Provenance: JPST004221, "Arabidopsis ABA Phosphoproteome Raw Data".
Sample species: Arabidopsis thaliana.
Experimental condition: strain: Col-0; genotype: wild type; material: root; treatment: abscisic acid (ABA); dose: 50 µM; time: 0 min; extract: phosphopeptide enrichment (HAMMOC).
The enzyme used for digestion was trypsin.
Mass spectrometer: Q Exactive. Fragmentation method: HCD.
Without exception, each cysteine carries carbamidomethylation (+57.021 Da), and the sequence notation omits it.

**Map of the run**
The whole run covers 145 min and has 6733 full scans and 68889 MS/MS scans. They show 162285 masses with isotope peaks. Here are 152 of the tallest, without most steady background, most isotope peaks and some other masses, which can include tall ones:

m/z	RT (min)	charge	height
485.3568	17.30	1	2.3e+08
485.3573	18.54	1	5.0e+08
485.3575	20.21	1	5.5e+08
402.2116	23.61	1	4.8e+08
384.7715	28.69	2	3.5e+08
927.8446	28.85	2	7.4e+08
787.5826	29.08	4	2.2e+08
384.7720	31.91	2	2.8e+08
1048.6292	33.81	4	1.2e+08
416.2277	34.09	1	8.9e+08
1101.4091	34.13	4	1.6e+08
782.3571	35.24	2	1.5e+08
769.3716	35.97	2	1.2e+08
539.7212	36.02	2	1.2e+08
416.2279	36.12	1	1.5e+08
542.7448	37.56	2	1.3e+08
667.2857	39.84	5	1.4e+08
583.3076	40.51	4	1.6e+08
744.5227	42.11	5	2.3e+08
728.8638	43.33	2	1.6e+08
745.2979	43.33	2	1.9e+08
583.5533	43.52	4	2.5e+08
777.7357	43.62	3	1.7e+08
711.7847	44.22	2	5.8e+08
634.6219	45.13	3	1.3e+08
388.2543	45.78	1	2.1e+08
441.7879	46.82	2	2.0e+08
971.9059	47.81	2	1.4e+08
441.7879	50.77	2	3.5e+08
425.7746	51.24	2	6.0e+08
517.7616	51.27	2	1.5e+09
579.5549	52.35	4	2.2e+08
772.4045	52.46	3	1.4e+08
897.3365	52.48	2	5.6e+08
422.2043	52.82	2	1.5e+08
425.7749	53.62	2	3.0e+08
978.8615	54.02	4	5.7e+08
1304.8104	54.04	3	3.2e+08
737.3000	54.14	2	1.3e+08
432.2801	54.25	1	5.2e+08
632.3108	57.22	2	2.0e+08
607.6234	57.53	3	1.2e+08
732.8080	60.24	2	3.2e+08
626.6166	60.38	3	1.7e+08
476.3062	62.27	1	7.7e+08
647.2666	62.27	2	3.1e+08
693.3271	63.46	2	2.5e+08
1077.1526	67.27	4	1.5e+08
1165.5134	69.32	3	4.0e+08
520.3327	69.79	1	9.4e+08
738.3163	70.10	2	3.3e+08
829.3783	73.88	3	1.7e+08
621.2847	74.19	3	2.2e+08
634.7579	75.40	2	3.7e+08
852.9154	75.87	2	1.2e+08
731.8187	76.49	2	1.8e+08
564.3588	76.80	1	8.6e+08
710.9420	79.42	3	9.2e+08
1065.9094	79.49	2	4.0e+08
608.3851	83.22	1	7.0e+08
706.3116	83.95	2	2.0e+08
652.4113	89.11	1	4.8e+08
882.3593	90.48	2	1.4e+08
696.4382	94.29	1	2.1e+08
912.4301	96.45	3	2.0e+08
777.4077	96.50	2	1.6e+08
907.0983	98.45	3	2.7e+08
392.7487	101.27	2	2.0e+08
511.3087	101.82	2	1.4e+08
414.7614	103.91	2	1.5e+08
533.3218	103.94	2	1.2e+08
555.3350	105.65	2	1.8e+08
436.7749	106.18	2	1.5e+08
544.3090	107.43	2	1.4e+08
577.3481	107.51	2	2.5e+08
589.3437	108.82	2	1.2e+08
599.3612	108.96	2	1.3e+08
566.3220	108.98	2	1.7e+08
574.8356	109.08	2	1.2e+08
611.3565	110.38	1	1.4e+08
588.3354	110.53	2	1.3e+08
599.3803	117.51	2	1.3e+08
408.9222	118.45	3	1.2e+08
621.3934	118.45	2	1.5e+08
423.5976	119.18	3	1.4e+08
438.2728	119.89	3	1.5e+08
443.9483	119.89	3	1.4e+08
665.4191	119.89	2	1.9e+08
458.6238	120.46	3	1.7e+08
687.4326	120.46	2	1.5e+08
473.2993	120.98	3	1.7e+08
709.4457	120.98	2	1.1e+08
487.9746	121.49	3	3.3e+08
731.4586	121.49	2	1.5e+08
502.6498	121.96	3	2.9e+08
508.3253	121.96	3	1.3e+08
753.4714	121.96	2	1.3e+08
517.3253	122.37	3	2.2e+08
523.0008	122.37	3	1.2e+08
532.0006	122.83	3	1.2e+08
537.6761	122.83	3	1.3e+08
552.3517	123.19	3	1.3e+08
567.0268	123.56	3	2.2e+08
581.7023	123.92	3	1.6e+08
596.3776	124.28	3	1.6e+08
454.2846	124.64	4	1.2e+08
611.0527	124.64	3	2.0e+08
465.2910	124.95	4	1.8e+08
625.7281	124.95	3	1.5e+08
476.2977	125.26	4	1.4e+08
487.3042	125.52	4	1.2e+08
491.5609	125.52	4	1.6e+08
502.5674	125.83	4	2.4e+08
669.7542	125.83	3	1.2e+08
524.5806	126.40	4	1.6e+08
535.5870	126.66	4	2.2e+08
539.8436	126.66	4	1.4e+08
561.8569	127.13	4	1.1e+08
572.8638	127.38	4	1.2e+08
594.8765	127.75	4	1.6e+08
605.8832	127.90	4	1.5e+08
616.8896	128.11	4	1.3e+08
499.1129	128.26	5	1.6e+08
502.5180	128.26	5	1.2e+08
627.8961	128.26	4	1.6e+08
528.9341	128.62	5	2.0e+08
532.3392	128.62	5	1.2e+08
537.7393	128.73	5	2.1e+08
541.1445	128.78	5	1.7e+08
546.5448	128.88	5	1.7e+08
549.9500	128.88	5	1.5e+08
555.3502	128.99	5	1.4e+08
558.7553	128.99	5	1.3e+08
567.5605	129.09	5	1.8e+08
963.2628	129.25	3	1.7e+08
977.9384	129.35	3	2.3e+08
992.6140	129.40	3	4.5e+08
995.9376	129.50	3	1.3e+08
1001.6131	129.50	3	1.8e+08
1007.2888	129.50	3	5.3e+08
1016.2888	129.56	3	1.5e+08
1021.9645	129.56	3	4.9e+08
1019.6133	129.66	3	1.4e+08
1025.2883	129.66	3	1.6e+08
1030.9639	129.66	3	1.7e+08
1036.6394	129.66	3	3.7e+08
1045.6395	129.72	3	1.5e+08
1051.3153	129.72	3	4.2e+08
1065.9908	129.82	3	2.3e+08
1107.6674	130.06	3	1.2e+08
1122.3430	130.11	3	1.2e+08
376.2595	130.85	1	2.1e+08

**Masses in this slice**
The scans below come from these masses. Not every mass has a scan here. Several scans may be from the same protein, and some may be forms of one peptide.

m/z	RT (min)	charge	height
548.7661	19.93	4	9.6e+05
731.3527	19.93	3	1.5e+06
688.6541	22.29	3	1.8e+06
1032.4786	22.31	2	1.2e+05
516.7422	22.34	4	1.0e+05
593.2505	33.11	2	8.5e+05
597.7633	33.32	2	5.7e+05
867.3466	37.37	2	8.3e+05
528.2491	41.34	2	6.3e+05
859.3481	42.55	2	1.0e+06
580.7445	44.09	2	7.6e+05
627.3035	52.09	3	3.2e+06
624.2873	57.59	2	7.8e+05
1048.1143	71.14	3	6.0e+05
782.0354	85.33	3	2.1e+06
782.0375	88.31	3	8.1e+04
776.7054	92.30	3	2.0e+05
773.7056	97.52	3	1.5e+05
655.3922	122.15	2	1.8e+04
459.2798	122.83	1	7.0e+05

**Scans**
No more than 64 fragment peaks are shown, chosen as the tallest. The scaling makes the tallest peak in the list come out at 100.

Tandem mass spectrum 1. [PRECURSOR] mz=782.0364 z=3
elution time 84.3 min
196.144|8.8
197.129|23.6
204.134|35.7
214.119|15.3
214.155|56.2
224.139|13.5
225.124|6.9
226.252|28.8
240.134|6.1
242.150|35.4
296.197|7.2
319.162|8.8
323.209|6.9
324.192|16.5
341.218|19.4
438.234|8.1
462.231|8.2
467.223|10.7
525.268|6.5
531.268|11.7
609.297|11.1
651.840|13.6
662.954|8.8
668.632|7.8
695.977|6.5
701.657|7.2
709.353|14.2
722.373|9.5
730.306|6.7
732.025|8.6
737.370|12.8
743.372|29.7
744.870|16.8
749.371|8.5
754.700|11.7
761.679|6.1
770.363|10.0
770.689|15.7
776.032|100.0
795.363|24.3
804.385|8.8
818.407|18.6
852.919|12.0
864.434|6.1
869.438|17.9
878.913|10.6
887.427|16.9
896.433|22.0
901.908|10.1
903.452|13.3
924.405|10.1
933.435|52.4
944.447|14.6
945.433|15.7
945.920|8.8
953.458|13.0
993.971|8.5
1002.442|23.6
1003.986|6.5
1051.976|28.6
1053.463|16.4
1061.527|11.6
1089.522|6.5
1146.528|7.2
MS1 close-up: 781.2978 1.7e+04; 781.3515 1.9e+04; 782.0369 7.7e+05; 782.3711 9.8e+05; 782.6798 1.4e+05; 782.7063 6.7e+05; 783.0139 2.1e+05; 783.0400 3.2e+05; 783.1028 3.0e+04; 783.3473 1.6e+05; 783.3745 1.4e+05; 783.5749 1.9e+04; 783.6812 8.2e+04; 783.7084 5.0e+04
Sequence: QLVNSS(+79.97)FADLQKPQM(+15.99)ELDGK [firm]
Protein: Delta-1-pyrroline-5-carboxylate synthase B (P5CSB, P54888)
Peaks accounted for: p-H2O 3+ = 776.032, a2 = 214.155, y8 = 933.435, y2 = 204.134, b2 = 242.150, y18 2+ = 1051.976, y17 2+ = 1002.442, y16-H3PO4 2+ = 896.433, b3 = 341.218, y14 2+ = 818.407, y8-CH4SO = 869.438, y13 2+ = 744.870, b3-NH3 = 324.192, internal-VN = 214.119, b9-H3PO4 = 944.447, y12 2+ = 709.353, y11 2+ = 651.840, b2-H2O = 224.139, y17-H3PO4 2+ = 953.458, y15-H3PO4 2+ = 852.919, y9 2+ = 531.268, y9 = 1061.527, y8 2+ = 467.223, y15 2+ = 901.908, y3 = 319.162, p-H3PO4 3+ = 749.371, b4-NH3 = 438.234, y17 3+ = 668.632, y18 3+ = 701.657, b2-NH3 = 225.124, b3-H2O = 323.209, internal-PQM(+15.99)ELD = 730.306, b5-NH3 = 525.268
Looks chimeric with: AFVHWYVGEGM(+15.99)EEGEFSEAR/3 at m/z 782.68, with y4 = 462.231, y5 = 609.297, y7 = 795.363, b6 = 804.385, b7 = 903.452, y8 = 924.405, b9 = 1089.522

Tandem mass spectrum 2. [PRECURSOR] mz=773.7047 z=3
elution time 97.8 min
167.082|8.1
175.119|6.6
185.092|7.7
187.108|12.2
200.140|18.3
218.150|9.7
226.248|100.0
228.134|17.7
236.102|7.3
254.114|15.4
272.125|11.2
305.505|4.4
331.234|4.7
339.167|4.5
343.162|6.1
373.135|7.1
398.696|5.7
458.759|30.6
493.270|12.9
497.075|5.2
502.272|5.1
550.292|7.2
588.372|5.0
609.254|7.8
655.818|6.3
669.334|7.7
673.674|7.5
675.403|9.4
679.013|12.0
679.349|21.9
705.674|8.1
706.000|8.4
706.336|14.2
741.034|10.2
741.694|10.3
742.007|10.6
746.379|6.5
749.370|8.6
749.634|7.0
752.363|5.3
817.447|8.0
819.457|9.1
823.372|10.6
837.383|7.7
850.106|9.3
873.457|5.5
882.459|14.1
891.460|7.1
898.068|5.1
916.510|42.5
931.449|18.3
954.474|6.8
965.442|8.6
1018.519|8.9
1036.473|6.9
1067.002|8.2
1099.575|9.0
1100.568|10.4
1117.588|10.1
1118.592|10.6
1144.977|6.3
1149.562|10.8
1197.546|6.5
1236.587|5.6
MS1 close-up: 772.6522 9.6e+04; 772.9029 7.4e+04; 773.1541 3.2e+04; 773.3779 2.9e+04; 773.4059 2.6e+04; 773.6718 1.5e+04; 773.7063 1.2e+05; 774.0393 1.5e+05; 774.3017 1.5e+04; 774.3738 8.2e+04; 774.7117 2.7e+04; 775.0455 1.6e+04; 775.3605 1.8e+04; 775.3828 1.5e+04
Sequence: SVPSSPGPNWLNS(+79.97)PGSSSGLIAK [good]
Protein: KH domain-containing protein At5g56140 (At5g56140, Q9FKT4)
Peaks accounted for: y10 = 916.510, y10 2+ = 458.759, y18 2+ = 931.449, y2-H2O = 200.140, internal-PSS-H2O = 254.114, y18-H3PO4 2+ = 882.459, y11-H3PO4 2+ = 493.270, b2 = 187.108, internal-PSS = 272.125, y2 = 218.150, y7 = 675.403, y9 = 819.457, y12-H3PO4 = 1099.575, y21 2+ = 1067.002, y12-H3PO4 2+ = 550.292, y12 = 1197.546, y13 2+ = 655.818, y6 = 588.372, y3 = 331.234, internal-SPGP = 339.167

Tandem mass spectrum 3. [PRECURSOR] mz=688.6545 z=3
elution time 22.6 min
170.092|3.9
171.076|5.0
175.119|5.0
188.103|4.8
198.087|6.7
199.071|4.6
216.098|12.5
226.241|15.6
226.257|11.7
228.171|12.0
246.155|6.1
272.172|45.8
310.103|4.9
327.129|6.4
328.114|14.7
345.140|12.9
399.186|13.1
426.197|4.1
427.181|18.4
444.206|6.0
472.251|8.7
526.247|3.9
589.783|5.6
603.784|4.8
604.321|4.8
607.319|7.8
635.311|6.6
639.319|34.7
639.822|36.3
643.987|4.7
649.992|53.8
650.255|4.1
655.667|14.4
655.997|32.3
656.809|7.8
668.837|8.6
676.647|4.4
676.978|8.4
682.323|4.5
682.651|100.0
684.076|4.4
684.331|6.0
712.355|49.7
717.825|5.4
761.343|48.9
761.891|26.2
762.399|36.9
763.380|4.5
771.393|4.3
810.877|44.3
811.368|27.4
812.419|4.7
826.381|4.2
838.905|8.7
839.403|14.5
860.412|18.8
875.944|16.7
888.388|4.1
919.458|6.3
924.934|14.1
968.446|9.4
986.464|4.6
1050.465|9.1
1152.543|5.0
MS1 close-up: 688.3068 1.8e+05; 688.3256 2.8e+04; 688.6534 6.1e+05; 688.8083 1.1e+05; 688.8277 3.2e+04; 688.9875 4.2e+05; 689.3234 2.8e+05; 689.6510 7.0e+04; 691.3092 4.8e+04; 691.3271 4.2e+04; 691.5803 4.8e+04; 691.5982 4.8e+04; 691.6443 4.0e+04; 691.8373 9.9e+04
Sequence: QSEVVSEEQNRPNKS(+79.97)PR [firm]
Protein: At5g59460 (At5g59460, Q9LTI4)
Peaks accounted for: p-H2O 3+ = 682.651, y12-H3PO4 2+ = 712.355, y12 2+ = 761.343, y2 = 272.172, y13 2+ = 810.877, y13-H3PO4 2+ isotope = 762.399, p-H3PO4 3+ = 655.997, y13-H3PO4 2+ = 761.891, y14 2+ = 860.412, b4-NH3 = 427.181, y15-H3PO4 2+ = 875.944, b3-NH3 = 328.114, y15 2+ = 924.934, b3 = 345.140, b2 = 216.098, y16 2+ = 968.446, y11-H3PO4 2+ = 668.837, b2-H2O = 198.087, b3-H2O = 327.129, y16-H3PO4 2+ = 919.458, b4 = 444.206, y11 2+ = 717.825, y1 = 175.119, y10-H3PO4 2+ = 604.321, a2 = 188.103, b2-NH3 = 199.071, b8 = 888.388, b4-H2O = 426.197, b5-NH3 = 526.247

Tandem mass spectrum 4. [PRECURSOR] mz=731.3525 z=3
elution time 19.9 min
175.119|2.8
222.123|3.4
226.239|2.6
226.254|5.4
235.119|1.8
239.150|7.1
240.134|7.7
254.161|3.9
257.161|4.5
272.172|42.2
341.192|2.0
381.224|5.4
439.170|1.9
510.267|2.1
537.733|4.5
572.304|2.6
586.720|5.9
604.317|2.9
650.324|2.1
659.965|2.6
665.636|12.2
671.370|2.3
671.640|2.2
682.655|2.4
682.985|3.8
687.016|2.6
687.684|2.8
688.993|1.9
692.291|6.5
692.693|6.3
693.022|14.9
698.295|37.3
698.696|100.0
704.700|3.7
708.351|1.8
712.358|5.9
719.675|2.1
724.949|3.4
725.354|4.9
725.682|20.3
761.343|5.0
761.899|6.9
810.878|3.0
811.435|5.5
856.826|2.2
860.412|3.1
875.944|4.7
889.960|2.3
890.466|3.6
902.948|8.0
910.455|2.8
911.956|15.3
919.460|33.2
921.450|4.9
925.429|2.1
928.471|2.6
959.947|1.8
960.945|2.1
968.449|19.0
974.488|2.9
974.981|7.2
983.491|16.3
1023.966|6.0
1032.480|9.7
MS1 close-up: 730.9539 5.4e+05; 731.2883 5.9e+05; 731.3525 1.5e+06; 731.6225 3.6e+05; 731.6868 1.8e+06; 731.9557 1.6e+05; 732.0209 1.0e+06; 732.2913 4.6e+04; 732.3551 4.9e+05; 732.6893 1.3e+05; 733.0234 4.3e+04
Against scan 3, this peptide measures about 128.09 Da heavier. The peaks in common include scan 3's y1, y2, y12 2+, y13 2+, y14 2+ and y16 2+. Shifted by that mass: that scan's b4 to 572.304 (b5 here).
Sequence: KQSEVVSEEQNRPNKS(+79.97)PR [firm]
Protein: At5g59460 (At5g59460, Q9LTI4)
Peaks accounted for: p-H3PO4 3+ = 698.696, y2 = 272.172, y16-H3PO4 2+ = 919.460, p-NH3 3+ = 725.682, y16 2+ = 968.449, y17-H3PO4 2+ = 983.491, b16-H3PO4 2+ = 911.956, y17 2+ = 1032.480, b2-NH3 = 240.134, b2-H2O = 239.150, y17-NH3 2+ = 1023.966, y12-H3PO4 2+ = 712.358, y12 2+ = 761.343, p-H2O 3+ = 725.354, y15-H3PO4 2+ = 875.944, b2 = 257.161, y2-H2O = 254.161, y14 2+ = 860.412, y13 2+ = 810.878, y10-H3PO4 2+ = 604.317, y1 = 175.119, b5 = 572.304, b6 = 671.370, b16 2+ = 960.945, y3-H3PO4 = 341.192, y3 = 439.170

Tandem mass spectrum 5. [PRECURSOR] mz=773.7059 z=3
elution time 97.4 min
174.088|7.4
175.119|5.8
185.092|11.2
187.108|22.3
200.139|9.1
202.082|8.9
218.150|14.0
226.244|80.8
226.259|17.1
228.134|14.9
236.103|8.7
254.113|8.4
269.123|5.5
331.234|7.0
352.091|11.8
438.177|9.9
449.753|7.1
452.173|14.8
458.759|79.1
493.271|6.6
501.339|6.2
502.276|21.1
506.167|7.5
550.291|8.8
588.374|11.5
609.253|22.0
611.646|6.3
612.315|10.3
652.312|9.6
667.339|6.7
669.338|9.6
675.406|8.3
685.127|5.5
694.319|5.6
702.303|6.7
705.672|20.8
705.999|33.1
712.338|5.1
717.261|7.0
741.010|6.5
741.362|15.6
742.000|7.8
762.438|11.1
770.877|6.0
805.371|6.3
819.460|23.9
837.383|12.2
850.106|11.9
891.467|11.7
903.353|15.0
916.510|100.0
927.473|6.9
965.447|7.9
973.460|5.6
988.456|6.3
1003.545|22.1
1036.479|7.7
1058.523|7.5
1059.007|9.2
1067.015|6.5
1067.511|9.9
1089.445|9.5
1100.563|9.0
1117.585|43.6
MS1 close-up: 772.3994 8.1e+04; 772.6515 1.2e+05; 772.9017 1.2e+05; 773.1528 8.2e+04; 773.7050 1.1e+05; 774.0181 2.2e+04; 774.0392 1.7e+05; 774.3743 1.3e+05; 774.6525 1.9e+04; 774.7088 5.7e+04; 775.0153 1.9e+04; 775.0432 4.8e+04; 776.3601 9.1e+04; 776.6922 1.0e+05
The same precursor as scan 2 and at about the same time. A modification may sit on another residue here, which would move the fragments between the two sites. Recurring here: that scan's y2, y3, y6, y7, y9, y10, y10 2+ and y21 2+.
Sequence: SVPSS(+79.97)PGPNWLNSPGSSSGLIAK [fair]; SVPS(+79.97)SPGPNWLNSPGSSSGLIAK [speculative]
Protein: KH domain-containing protein At5g56140 (At5g56140, Q9FKT4)
Fragments explained for the first candidate: y10 = 916.510, y10 2+ = 458.759, y12 = 1117.585, y9 = 819.460, b2 = 187.108, y11 = 1003.545, y11 2+ = 502.276, b9 = 903.353, internal-LN = 228.134, y2 = 218.150, internal-PSS(+79.97) = 352.091, y18 2+ = 891.467, y6 = 588.374, internal-PS = 185.092, y8 = 762.438, y21 2+ isotope = 1067.511, b10 = 1089.445, y2-H2O = 200.139, y12-NH3 = 1100.563, internal-NS = 202.082, y12-H2O 2+ = 550.291, y7 = 675.406, internal-PSS(+79.97)PG = 506.167, internal-NS-CO = 174.088, y10-H2O 2+ = 449.753, y3 = 331.234, y11-H2O 2+ = 493.271, y21 2+ = 1067.015, y5 = 501.339, internal-GPN = 269.123

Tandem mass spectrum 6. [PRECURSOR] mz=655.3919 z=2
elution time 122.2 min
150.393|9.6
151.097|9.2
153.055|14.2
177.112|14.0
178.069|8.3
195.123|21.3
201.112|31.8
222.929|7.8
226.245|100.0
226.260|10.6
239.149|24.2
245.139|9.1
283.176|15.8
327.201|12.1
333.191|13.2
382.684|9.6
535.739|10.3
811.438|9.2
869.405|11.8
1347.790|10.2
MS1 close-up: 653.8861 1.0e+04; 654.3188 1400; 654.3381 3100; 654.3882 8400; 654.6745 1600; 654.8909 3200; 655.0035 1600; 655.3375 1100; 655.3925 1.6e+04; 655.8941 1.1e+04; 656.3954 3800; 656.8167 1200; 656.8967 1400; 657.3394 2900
Sequence: unknown

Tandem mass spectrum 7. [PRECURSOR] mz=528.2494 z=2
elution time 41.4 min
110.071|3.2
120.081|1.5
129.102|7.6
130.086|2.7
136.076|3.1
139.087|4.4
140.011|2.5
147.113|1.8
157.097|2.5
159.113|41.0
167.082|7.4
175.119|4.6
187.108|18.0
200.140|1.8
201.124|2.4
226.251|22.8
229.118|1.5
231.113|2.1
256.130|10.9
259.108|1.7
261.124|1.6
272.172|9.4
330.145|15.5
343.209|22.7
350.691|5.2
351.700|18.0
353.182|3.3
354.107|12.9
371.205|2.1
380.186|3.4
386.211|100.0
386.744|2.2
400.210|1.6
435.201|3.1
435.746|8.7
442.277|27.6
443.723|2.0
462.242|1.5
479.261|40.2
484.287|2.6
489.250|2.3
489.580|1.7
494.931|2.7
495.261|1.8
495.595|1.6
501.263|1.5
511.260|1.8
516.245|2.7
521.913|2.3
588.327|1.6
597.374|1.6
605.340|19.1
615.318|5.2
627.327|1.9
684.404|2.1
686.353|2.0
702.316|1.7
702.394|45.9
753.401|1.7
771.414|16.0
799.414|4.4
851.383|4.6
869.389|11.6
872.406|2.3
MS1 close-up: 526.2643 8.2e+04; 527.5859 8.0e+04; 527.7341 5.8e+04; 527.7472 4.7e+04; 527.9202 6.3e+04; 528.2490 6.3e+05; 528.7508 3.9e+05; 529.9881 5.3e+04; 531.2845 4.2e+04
Sequence: SVS(+79.97)PYVAPR [firm]
Protein: hypothetical protein (At2g44600, A0A178VUY8)
Peaks accounted for: y7-H3PO4 2+ = 386.211, y6 = 702.394, a2 = 159.113, p-H3PO4 2+ = 479.261, y4 = 442.277, y3 = 343.209, y5 = 605.340, b2 = 187.108, y6 2+ = 351.700, y7-H3PO4 = 771.414, b3 = 354.107, y7 = 869.389, b3-H3PO4 = 256.130, y2 = 272.172, y8-H3PO4 2+ = 435.746, b6-H3PO4 = 615.318, y7-H2O = 851.383, y1 = 175.119, b4-H3PO4 = 353.182, y7 2+ = 435.201, immonium Y = 136.076, b5-H3PO4 = 516.245, b7-H3PO4 = 686.353, internal-PY = 261.124

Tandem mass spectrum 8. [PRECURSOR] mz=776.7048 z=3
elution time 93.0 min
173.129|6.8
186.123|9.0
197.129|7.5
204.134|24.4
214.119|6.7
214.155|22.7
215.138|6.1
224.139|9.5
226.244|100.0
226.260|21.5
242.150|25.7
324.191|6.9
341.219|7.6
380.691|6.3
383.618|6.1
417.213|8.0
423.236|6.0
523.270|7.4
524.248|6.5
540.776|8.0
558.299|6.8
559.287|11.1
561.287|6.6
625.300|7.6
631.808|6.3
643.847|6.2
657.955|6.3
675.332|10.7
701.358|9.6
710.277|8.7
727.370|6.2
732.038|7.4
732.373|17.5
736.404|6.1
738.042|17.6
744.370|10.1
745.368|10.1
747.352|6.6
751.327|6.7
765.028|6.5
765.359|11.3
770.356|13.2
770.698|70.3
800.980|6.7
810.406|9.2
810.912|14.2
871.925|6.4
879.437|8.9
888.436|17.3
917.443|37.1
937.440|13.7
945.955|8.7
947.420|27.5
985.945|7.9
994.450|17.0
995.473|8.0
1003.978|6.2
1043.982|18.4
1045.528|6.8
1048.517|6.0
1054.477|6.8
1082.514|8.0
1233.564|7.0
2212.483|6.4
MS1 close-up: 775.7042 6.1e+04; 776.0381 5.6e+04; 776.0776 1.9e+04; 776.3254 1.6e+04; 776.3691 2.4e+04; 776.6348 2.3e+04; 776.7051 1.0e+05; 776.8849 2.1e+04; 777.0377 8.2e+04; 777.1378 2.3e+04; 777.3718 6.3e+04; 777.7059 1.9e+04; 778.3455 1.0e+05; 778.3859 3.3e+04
Compared with scan 1, this peptide measures about 15.99 Da lighter. Shared peaks include scan 1's b2, b3 and y2. Moved by the same mass, divided by the ion's charge: that scan's y8 to 917.443, y9 to 1045.528, y9 2+ to 523.270, y11 2+ to 643.847, y12 2+ to 701.358.
Sequence: QLVNSS(+79.97)FADLQKPQMELDGK [tentative]; QLVNS(+79.97)SFADLQKPQMELDGK [tentative]
Protein: Delta-1-pyrroline-5-carboxylate synthase B (P5CSB, P54888)
Fragments explained for the first candidate: p-H2O 3+ = 770.698, y8 = 917.443, b2 = 242.150, y2 = 204.134, a2 = 214.155, y18 2+ = 1043.982, y16-H3PO4 2+ = 888.436, y17 2+ = 994.450, y14 2+ isotope = 810.912, y16 2+ = 937.440, y12 2+ = 701.358, b2-H2O = 224.139, y14 2+ = 810.406, y2-H2O = 186.123, b19-H2O 2+ = 1082.514, y17-NH3 2+ = 985.945, b3 = 341.219, y9 2+ = 523.270, b3-NH3 = 324.191, y9 = 1045.528, b18-NH3 2+ = 1054.477, internal-VN = 214.119, y5 = 561.287, y11 2+ = 643.847

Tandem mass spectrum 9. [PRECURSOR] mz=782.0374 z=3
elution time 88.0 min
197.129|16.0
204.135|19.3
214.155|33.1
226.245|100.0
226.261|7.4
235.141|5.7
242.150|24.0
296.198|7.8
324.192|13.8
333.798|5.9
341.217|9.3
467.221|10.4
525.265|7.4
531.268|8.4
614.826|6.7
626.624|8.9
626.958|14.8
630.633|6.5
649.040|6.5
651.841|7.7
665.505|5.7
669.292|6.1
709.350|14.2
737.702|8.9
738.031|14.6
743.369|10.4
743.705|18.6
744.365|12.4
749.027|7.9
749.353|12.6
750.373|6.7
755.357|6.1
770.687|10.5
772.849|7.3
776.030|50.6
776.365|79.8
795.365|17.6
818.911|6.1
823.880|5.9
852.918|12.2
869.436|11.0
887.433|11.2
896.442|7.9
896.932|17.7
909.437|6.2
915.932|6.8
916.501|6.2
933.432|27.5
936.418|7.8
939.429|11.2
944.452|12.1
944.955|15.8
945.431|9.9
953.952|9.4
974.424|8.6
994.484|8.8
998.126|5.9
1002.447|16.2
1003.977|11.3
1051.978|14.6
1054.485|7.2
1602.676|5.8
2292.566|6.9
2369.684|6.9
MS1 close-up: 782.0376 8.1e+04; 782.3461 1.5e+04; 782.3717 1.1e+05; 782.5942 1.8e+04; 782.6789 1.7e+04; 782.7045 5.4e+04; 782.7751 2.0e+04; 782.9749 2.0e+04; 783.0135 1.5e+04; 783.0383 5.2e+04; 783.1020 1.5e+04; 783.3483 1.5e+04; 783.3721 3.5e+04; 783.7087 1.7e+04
The same precursor as scan 1, but 4 min later. The peaks in common include that scan's y2, y8, y8 2+, y9 2+, y11 2+, y12 2+, y17 2+ and y18 2+.
Sequence: QLVNSS(+79.97)FADLQKPQM(+15.99)ELDGK [good]
Protein: Delta-1-pyrroline-5-carboxylate synthase B (P5CSB, P54888)
Peaks accounted for: p-NH3 3+ = 776.365, p-H2O 3+ = 776.030, a2 = 214.155, y8 = 933.432, b2 = 242.150, y2 = 204.135, y17 2+ = 1002.447, y18 2+ = 1051.978, y12 2+ = 709.350, b3-NH3 = 324.192, y15-H3PO4 2+ = 852.918, b9-H3PO4 = 944.452, y8-CH4SO = 869.436, y8 2+ = 467.221, y16 2+ = 945.431, b3 = 341.217, y9 2+ = 531.268, y16-H3PO4 2+ = 896.442, y16-H2O 2+ = 936.418, y11 2+ = 651.841, b5-NH3 = 525.265

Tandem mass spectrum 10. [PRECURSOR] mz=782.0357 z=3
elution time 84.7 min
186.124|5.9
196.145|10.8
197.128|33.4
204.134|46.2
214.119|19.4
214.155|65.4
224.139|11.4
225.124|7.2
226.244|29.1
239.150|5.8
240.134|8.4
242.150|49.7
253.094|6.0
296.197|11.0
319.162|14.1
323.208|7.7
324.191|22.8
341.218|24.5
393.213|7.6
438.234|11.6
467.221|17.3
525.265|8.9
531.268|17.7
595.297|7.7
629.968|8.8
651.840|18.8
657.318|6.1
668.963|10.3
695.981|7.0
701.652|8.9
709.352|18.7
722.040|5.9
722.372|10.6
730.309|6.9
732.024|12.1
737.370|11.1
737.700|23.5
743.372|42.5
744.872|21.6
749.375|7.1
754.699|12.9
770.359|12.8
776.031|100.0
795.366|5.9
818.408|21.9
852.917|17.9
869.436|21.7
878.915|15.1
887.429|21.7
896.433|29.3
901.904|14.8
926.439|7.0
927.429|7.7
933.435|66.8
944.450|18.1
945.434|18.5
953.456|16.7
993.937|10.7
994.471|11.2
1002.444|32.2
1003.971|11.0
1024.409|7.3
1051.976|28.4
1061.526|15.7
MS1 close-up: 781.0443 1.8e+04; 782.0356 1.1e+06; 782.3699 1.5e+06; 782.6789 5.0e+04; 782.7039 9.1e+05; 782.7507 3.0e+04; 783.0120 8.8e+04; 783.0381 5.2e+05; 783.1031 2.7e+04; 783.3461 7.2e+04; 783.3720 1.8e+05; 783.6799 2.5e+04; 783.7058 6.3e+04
Same precursor as scan 1 and at about the same time. Recurring here: scan 1's y11 2+, y12 2+, y13 2+, y14 2+, y15 2+, y17 2+, y18 2+ and y18 3+.
Sequence: QLVNSS(+79.97)FADLQKPQM(+15.99)ELDGK [firm]
Protein: Delta-1-pyrroline-5-carboxylate synthase B (P5CSB, P54888)
Peaks accounted for: p-H2O 3+ = 776.031, y8 = 933.435, a2 = 214.155, b2 = 242.150, y2 = 204.134, y17 2+ = 1002.444, y16-H3PO4 2+ = 896.433, y18 2+ = 1051.976, b3 = 341.218, b3-NH3 = 324.191, y14 2+ = 818.408, y8-CH4SO = 869.436, y13 2+ = 744.872, internal-VN = 214.119, y11 2+ = 651.840, y12 2+ = 709.352, b9-H3PO4 = 944.450, y15-H3PO4 2+ = 852.917, y9 2+ = 531.268, y8 2+ = 467.221, y17-H3PO4 2+ = 953.456, y9 = 1061.526, y15 2+ = 901.904, y3 = 319.162, b4-NH3 = 438.234, b2-H2O = 224.139, y17-NH3 2+ = 993.937, y18 3+ = 701.652, b5-NH3 = 525.265, y10 2+ = 595.297, b3-H2O = 323.208, b9-H2O = 1024.409, b2-NH3 = 225.124, p-H3PO4 3+ = 749.375, internal-PQM(+15.99)ELD = 730.309, y2-H2O = 186.124

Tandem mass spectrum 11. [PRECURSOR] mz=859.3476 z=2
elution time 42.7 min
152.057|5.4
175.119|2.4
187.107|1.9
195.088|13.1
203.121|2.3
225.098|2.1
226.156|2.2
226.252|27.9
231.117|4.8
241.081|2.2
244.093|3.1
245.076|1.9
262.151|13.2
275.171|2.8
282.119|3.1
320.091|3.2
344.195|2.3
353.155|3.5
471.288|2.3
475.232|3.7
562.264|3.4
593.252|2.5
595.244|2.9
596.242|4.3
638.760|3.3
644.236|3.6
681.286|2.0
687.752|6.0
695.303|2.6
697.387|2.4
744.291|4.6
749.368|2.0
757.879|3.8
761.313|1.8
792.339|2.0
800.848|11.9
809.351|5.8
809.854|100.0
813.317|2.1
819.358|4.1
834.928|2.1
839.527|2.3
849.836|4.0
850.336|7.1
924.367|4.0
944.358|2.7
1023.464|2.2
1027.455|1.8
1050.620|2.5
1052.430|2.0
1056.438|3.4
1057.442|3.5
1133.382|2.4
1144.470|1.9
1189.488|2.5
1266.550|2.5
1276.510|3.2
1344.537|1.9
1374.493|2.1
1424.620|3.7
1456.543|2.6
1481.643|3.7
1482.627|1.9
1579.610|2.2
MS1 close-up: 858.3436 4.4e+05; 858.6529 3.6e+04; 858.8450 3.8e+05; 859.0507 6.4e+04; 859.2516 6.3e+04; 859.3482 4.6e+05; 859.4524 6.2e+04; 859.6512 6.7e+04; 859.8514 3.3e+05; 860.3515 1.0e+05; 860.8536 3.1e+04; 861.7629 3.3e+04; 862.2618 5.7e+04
Sequence: VMISHQDS(+79.97)FSEDSR [good]
Protein: Protein WEAK CHLOROPLAST MOVEMENT UNDER BLUE LIGHT-like 3 (WEL3, Q9FMN1)
Peaks accounted for: y2 = 262.151, p-H2O 2+ = 850.336, y11 2+ = 687.752, b2 = 231.117, y12 2+ = 744.291, y8-H3PO4 = 924.367, y10 2+ = 644.236, internal-SHQ = 353.155, y11-H3PO4 2+ = 638.760, y11-H3PO4 = 1276.510, y10-H3PO4 2+ = 595.244, b12 = 1456.543, y12-H3PO4 2+ = 695.303, y5 = 593.252, y10-H3PO4 = 1189.488, y1 = 175.119, y9-NH3 = 1133.382, a2 = 203.121, y11 = 1374.493, y9-H3PO4 = 1052.430

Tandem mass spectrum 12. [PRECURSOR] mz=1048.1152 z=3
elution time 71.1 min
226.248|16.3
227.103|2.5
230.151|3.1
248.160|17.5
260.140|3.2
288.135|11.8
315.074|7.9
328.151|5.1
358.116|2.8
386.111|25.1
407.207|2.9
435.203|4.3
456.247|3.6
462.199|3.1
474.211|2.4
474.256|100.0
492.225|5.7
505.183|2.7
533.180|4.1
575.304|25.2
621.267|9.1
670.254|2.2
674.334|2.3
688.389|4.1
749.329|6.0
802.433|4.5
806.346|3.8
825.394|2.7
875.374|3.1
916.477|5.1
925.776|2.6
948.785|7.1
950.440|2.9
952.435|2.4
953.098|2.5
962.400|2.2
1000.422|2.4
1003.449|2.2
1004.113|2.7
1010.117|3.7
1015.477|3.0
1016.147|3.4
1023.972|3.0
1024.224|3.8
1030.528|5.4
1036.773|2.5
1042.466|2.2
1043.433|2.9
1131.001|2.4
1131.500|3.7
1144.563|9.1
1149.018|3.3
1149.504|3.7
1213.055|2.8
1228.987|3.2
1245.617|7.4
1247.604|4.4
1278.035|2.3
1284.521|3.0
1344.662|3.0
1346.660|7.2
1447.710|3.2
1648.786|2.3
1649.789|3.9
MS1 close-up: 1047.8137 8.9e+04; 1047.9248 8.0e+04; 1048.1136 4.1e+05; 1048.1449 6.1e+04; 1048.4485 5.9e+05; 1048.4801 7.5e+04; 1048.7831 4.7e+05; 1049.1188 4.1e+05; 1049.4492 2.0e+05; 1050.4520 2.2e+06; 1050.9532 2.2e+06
Sequence: S(+79.97)FAFGEQGSSSNNTGGSTTTNNNNLTPETK [firm]
Protein: Protein WEAK CHLOROPLAST MOVEMENT UNDER BLUE LIGHT-like 3 (WEL3, Q9FMN1)
Peaks accounted for: y4 = 474.256, y5 = 575.304, b3 = 386.111, y2 = 248.160, b3-H3PO4 = 288.135, b6-H3PO4 = 621.267, y10 = 1144.563, b2 = 315.074, y11 = 1245.617, y12 = 1346.660, b7-H3PO4 = 749.329, b5-H3PO4 = 492.225, y9 = 1030.528, y8 = 916.477, internal-TPE = 328.151, y7 = 802.433, b4-H3PO4 = 435.203, y6 = 688.389, b4 = 533.180, y16 isotope = 1649.789, b8-H3PO4 = 806.346, y4-H2O = 456.247, y13 = 1447.710, y2-H2O = 230.151, internal-FGEQ = 462.199, y20-H2O 2+ = 1023.972, a3 = 358.116, a4 = 505.183, internal-PE = 227.103, y16 = 1648.786

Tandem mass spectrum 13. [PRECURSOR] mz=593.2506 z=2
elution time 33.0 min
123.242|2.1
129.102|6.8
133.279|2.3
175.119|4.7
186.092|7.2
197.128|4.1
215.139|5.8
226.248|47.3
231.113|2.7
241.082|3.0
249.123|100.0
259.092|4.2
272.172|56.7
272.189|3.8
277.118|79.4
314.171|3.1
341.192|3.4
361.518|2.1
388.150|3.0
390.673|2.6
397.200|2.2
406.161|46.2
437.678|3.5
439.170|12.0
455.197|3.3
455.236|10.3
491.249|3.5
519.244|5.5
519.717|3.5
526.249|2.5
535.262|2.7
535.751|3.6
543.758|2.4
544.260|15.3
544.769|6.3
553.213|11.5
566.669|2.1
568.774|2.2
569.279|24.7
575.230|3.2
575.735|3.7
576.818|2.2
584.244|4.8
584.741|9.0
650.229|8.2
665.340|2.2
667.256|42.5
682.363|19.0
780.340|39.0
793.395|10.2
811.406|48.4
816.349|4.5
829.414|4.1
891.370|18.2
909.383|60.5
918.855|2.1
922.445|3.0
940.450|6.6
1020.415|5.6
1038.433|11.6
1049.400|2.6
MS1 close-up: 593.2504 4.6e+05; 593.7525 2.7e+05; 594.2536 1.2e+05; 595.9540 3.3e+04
Sequence: FEEINNS(+79.97)PR [firm]
Protein: Protein WEAK CHLOROPLAST MOVEMENT UNDER BLUE LIGHT-like 3 (WEL3, Q9FMN1)
Peaks accounted for: a2 = 249.123, b2 = 277.118, y7 = 909.383, y2 = 272.172, y7-H3PO4 = 811.406, b3 = 406.161, y5 = 667.256, y6 = 780.340, y5-H3PO4 = 569.279, y6-H3PO4 = 682.363, y7-H2O = 891.370, p-H3PO4 2+ = 544.260, y3 = 439.170, y8 = 1038.433, y4 = 553.213, y4-H3PO4 = 455.236, p-NH3 2+ = 584.741, y5-NH3 = 650.229, y8-H3PO4 = 940.450, y8-H2O = 1020.415, b4 = 519.244, p-H2O 2+ = 584.244, y1 = 175.119, b7-H3PO4 = 816.349, internal-EE = 259.092, y8 2+ = 519.717, a4 = 491.249, y3-H3PO4 = 341.192, y7 2+ = 455.197, b3-H2O = 388.150, internal-EE-H2O = 241.082, y6 2+ = 390.673

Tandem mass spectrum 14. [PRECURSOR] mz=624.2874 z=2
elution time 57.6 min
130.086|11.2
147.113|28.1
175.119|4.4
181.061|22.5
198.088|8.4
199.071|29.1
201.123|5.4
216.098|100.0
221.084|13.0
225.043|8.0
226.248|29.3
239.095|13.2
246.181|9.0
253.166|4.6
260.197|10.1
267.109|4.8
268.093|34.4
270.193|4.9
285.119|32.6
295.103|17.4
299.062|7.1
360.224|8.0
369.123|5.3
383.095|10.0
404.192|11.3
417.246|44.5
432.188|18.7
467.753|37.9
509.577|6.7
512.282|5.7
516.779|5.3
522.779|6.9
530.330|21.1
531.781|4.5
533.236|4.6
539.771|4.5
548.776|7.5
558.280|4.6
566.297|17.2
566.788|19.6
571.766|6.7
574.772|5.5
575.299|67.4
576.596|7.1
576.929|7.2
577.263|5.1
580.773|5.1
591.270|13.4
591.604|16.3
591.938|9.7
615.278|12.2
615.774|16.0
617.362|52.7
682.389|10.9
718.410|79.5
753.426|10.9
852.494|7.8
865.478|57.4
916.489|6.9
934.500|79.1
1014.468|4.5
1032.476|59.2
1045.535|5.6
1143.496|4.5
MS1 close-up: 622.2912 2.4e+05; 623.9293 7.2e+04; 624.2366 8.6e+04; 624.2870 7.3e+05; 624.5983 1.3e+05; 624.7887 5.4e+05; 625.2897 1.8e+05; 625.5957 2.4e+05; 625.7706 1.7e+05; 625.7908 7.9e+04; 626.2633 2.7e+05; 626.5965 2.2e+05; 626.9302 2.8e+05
Sequence: SQS(+79.97)FTSLGNVK [firm]
Protein: Protein OXIDATIVE STRESS 3 (OXS3, Q9LVB9)
Peaks accounted for: b2 = 216.098, y7 = 718.410, y9-H3PO4 = 934.500, p-H3PO4 2+ = 575.299, y9 = 1032.476, y8 = 865.478, y6 = 617.362, y4 = 417.246, y9-H3PO4 2+ = 467.753, b3-H3PO4 = 285.119, b2-NH3 = 199.071, y1 = 147.113, y5 = 530.330, b4-H3PO4 = 432.188, p-NH3 2+ = 615.774, p-H2O 2+ = 615.278, y1-NH3 = 130.086, b3 = 383.095, y2 = 246.181, b2-H2O = 198.088, y3 = 360.224, y10-H2O 2+ = 571.766, internal-SL = 201.123, y10 2+ = 580.773, b5-H3PO4 = 533.236, y10-H3PO4 2+ = 531.781, y9-H2O = 1014.468

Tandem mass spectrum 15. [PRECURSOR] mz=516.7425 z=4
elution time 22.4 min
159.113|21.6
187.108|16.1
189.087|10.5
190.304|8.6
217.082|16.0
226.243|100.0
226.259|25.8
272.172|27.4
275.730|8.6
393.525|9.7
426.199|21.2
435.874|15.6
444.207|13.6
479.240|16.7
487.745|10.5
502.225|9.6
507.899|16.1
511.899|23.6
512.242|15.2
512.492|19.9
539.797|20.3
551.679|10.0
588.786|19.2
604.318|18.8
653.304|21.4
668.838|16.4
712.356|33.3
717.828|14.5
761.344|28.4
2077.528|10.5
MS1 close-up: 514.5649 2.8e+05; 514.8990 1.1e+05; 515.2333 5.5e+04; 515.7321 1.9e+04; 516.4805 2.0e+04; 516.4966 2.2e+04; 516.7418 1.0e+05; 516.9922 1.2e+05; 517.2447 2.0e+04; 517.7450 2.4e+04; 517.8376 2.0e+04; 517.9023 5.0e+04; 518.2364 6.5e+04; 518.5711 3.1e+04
Same neutral mass as scan 3, in a different charge state and at about the same time. Shared peaks include that scan's b4, y2, y11 2+ and y12 2+.
Sequence: QSEVVSEEQNRPNKS(+79.97)PR [good]
Protein: At5g59460 (At5g59460, Q9LTI4)
Peaks accounted for: y12-H3PO4 2+ = 712.356, y12 2+ = 761.344, y2 = 272.172, internal-VS-CO = 159.113, y10 2+ = 653.304, b4-H2O = 426.199, y9-H3PO4 2+ = 539.797, p-H2O 4+ isotope = 512.492, y9 2+ = 588.786, y10-H3PO4 2+ = 604.318, y11-H3PO4 2+ = 668.838, internal-VS = 187.108, y12 3+ = 507.899, internal-SE = 217.082, y10 3+ = 435.874, p-H2O 4+ = 512.242, y11 2+ = 717.828, b4 = 444.207, internal-SE-CO = 189.087

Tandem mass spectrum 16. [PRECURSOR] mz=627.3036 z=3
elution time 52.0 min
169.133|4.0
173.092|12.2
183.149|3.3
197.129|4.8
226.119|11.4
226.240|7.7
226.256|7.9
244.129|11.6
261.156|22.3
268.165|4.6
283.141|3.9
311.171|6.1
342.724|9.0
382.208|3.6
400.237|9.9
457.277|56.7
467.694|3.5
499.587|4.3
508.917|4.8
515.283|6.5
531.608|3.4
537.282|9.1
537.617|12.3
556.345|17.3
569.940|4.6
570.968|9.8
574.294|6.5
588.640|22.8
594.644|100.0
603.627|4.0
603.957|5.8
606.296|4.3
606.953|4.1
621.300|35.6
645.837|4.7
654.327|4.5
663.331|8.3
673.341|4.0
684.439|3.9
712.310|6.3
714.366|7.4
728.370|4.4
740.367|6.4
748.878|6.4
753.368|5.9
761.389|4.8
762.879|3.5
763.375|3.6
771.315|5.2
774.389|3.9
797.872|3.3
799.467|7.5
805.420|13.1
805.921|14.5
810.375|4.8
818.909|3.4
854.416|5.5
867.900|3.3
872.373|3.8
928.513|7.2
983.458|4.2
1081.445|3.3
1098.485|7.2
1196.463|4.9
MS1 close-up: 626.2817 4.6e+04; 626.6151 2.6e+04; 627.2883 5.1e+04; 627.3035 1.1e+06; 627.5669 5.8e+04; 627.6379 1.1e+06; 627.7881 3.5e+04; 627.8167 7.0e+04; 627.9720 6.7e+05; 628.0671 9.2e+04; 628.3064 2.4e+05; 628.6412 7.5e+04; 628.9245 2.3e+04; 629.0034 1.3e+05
Sequence: ATLS(+79.97)HNFTEDKVPVNK [firm]
Protein: Callose synthase 3 (CALS3, Q9LXT9)
Peaks accounted for: p-H3PO4 3+ = 594.644, y4 = 457.277, p-H2O 3+ = 621.300, y2 = 261.156, y5 = 556.345, y14-H3PO4 2+ isotope = 805.921, y14-H3PO4 2+ = 805.420, b2 = 173.092, y2-NH3 = 244.129, y7 2+ = 400.237, y6 2+ = 342.724, b12-H3PO4 2+ = 663.331, y7 = 799.467, y12 2+ = 714.366, y8 = 928.513, b10-H3PO4 = 1098.485, y9 2+ = 515.283, y13-H3PO4 2+ = 748.878, b12 2+ = 712.310, internal-PVN = 311.171, b7-H3PO4 = 753.368, y15 3+ isotope = 603.957, y14 2+ = 854.416, b10 = 1196.463, internal-VP = 197.129, b14 2+ = 810.375, b14-H3PO4 2+ = 761.389, y11 2+ = 645.837, y14 3+ = 569.940, b3-H2O = 268.165, b6-H3PO4 = 606.296, b9-H3PO4 = 983.458, internal-VP-CO = 169.133, y15 3+ = 603.627, y6 = 684.439, b8-H2O 2+ = 467.694, y13 2+ = 797.872, b9 = 1081.445

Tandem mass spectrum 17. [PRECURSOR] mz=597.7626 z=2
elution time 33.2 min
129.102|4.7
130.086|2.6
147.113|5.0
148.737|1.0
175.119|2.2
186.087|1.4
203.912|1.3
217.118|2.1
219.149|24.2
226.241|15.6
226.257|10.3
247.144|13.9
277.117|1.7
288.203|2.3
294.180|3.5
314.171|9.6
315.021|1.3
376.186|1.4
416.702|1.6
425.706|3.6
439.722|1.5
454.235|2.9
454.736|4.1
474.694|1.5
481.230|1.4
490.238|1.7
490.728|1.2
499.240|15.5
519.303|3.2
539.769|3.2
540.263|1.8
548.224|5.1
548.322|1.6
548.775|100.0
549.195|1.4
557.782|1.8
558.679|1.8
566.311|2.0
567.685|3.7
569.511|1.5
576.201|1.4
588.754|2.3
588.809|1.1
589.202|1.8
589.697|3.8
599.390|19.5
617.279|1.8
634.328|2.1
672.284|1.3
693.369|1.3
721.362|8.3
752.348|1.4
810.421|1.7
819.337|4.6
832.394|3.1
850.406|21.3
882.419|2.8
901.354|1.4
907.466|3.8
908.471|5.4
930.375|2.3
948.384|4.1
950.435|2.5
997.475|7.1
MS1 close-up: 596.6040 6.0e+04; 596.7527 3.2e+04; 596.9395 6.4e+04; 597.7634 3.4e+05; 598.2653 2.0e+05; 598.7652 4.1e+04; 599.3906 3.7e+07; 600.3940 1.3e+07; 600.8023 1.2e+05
Sequence: VFESDRS(+79.97)FK [firm]
Protein: hypothetical protein (At2g44600, A0A178VUY8)
Peaks accounted for: p-H3PO4 2+ = 548.775, a2 = 219.149, y7-H3PO4 = 850.406, y8-H3PO4 2+ = 499.240, b2 = 247.144, y6-H3PO4 = 721.362, y8-H3PO4 = 997.475, y8 2+ = 548.224, y1 = 147.113, y1-H2O = 129.102, y6 = 819.337, y7 = 948.384, y7-H3PO4 2+ = 425.706, y2 = 294.180, y4-H3PO4 = 519.303, y1-NH3 = 130.086, b8-H3PO4 = 950.435, p-H2O 2+ = 588.754, y7-H2O = 930.375, y5-H3PO4 = 634.328, y4 = 617.279, internal-FE = 277.117, y7 2+ = 474.694, b7 = 901.354, b3 = 376.186

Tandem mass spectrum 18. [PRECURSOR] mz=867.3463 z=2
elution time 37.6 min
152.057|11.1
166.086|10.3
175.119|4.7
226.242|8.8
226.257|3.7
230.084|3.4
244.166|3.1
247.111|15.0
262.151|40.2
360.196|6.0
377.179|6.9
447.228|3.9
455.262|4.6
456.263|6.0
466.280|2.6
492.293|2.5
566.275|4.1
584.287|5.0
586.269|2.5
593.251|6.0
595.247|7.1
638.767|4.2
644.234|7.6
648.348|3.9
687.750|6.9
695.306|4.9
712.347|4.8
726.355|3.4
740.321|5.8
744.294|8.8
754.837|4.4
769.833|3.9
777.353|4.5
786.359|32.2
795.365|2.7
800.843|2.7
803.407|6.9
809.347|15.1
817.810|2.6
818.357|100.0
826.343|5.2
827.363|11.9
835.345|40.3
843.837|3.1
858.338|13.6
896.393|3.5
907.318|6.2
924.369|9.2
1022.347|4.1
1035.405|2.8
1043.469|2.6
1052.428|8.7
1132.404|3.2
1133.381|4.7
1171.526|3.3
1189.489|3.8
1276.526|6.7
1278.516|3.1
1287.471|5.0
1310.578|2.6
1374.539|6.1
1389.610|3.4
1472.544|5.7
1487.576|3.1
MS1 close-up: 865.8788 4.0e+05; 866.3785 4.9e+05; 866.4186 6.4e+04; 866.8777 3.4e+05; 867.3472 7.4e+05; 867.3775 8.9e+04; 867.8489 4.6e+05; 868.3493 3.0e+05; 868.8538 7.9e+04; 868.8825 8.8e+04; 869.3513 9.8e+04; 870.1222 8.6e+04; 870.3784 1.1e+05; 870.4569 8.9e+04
Against scan 11, this peptide measures about 16.00 Da heavier. Shared peaks include that scan's y1, y2, y5, y10 2+, y11 2+ and y12 2+. Moved by the same mass: that scan's b2 to 247.111, b12 to 1472.544.
Sequence: VM(+15.99)ISHQDS(+79.97)FSEDSR [firm]
Protein: Protein WEAK CHLOROPLAST MOVEMENT UNDER BLUE LIGHT-like 3 (WEL3, Q9FMN1)
Peaks accounted for: p-H3PO4 2+ = 818.357, p-CH4SO 2+ = 835.345, y2 = 262.151, b2 = 247.111, p-H2O 2+ = 858.338, b7 = 827.363, y8-H3PO4 = 924.369, y12 2+ = 744.294, y9-H3PO4 = 1052.428, y10 2+ = 644.234, y10-H3PO4 2+ = 595.247, y11 2+ = 687.750, y3 = 377.179, y11-H3PO4 = 1276.526, y7 = 907.318, b3 = 360.196, y5 = 593.251, y6 = 740.321, b12 = 1472.544, b5 = 584.287, y10 = 1287.471, b6 = 712.347, y1 = 175.119, y9-NH3 = 1133.381, y11-H3PO4 2+ = 638.767, b5-H2O = 566.275, y8 = 1022.347, b6-CH4SO = 648.348, b4 = 447.228, y10-H3PO4 = 1189.489, b8-H3PO4 = 896.393, y12-H3PO4 = 1389.610, y9-H2O = 1132.404, y12 = 1487.576, b9-H3PO4 = 1043.469, y13 2+ = 817.810

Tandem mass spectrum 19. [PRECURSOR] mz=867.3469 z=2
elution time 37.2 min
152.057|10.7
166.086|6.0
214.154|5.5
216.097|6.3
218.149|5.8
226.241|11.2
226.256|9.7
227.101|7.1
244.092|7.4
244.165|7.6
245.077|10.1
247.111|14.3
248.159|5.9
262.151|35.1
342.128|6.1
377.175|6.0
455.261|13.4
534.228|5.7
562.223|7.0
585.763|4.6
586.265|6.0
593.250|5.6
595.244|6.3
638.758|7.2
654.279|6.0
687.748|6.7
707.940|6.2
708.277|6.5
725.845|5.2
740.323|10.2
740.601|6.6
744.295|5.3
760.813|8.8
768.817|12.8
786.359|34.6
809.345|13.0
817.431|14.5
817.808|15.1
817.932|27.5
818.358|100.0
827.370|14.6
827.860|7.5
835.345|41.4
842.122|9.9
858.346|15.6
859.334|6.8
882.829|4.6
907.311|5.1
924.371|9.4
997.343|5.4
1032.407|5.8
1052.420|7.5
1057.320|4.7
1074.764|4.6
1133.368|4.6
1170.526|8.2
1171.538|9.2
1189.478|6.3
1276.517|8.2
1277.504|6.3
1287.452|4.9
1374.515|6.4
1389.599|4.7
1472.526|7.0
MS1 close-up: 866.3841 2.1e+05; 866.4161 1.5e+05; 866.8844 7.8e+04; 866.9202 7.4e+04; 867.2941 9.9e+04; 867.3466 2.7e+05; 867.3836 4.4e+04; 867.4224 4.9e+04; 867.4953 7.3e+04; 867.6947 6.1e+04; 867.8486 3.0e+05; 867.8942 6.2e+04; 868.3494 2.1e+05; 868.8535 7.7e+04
Same precursor as scan 18 and at about the same time. Recurring here: that scan's y3, y5, y6, y7, y10, y11 2+, y12 2+ and y13 2+.
Sequence: VM(+15.99)ISHQDS(+79.97)FSEDSR [firm]
Protein: Protein WEAK CHLOROPLAST MOVEMENT UNDER BLUE LIGHT-like 3 (WEL3, Q9FMN1)
Peaks accounted for: p-H3PO4 2+ = 818.358, p-CH4SO 2+ = 835.345, y2 = 262.151, p-H2O 2+ = 858.346, y13 2+ = 817.808, b7 = 827.370, b2 = 247.111, y7-H3PO4 = 809.345, y13-H3PO4 2+ = 768.817, y6 = 740.323, internal-ED = 245.077, y8-H3PO4 = 924.371, y11-H3PO4 = 1276.517, y9-H3PO4 = 1052.420, internal-QD = 244.092, y11-H3PO4 2+ = 638.758, b12 = 1472.526, b9-H2O 2+ = 562.223, y11 2+ = 687.748, y11 = 1374.515, internal-QD-CO = 216.097, y10-H3PO4 2+ = 595.244, y10-H3PO4 = 1189.478, y3 = 377.175, y5 = 593.250, y12 2+ = 744.295, y7 = 907.311, y10 = 1287.452, y12-H3PO4 = 1389.599, y9-NH3 = 1133.368

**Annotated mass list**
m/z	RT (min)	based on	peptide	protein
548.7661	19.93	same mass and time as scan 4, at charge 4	KQSEVVSEEQNRPNKS(+79.97)PR	At5g59460 (Q9LTI4)
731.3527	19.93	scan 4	KQSEVVSEEQNRPNKS(+79.97)PR	At5g59460 (Q9LTI4)
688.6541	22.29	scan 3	QSEVVSEEQNRPNKS(+79.97)PR	At5g59460 (Q9LTI4)
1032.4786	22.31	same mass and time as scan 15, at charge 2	QSEVVSEEQNRPNKS(+79.97)PR	At5g59460 (Q9LTI4)
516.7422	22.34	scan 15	QSEVVSEEQNRPNKS(+79.97)PR	At5g59460 (Q9LTI4)
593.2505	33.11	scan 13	FEEINNS(+79.97)PR	WEL3
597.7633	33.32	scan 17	VFESDRS(+79.97)FK	hypothetical protein (A0A178VUY8)
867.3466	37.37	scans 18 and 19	VM(+15.99)ISHQDS(+79.97)FSEDSR	WEL3
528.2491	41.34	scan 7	SVS(+79.97)PYVAPR	hypothetical protein (A0A178VUY8)
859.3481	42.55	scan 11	VMISHQDS(+79.97)FSEDSR	WEL3
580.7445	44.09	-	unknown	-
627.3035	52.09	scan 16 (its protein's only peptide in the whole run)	ATLS(+79.97)HNFTEDKVPVNK	CALS3 (rests on one peptide)
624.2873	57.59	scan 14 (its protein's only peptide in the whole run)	SQS(+79.97)FTSLGNVK	OXS3 (rests on one peptide)
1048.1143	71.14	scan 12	S(+79.97)FAFGEQGSSSNNTGGSTTTNNNNLTPETK	WEL3
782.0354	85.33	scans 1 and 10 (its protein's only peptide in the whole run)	QLVNSS(+79.97)FADLQKPQM(+15.99)ELDGK	P5CSB (rests on one peptide)
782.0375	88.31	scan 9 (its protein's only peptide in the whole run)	QLVNSS(+79.97)FADLQKPQM(+15.99)ELDGK	P5CSB (rests on one peptide)
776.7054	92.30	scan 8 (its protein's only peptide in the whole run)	QLVNSS(+79.97)FADLQKPQMELDGK (site uncertain)	P5CSB (rests on one peptide)
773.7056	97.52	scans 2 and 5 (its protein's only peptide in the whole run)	SVPSSPGPNWLNS(+79.97)PGSSSGLIAK	At5g56140 (rests on one peptide)
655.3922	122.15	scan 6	unknown	-
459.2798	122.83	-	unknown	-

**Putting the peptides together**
- Scans 3, 4 and 15: 2 peptides of At5g59460 (At5g59460, Q9LTI4). These scans cover residues 119-136 of its 172 residues.
- Scans 7 and 17: 2 peptides of hypothetical protein (At2g44600, A0A178VUY8). These scans cover residues 57-65 and 104-112 of its 313 residues.
- Scans 11, 12, 13, 18 and 19: 3 peptides of Protein WEAK CHLOROPLAST MOVEMENT UNDER BLUE LIGHT-like 3 (WEL3, Q9FMN1). These scans cover residues 67-80, 565-573 and 697-726 of its 751 residues.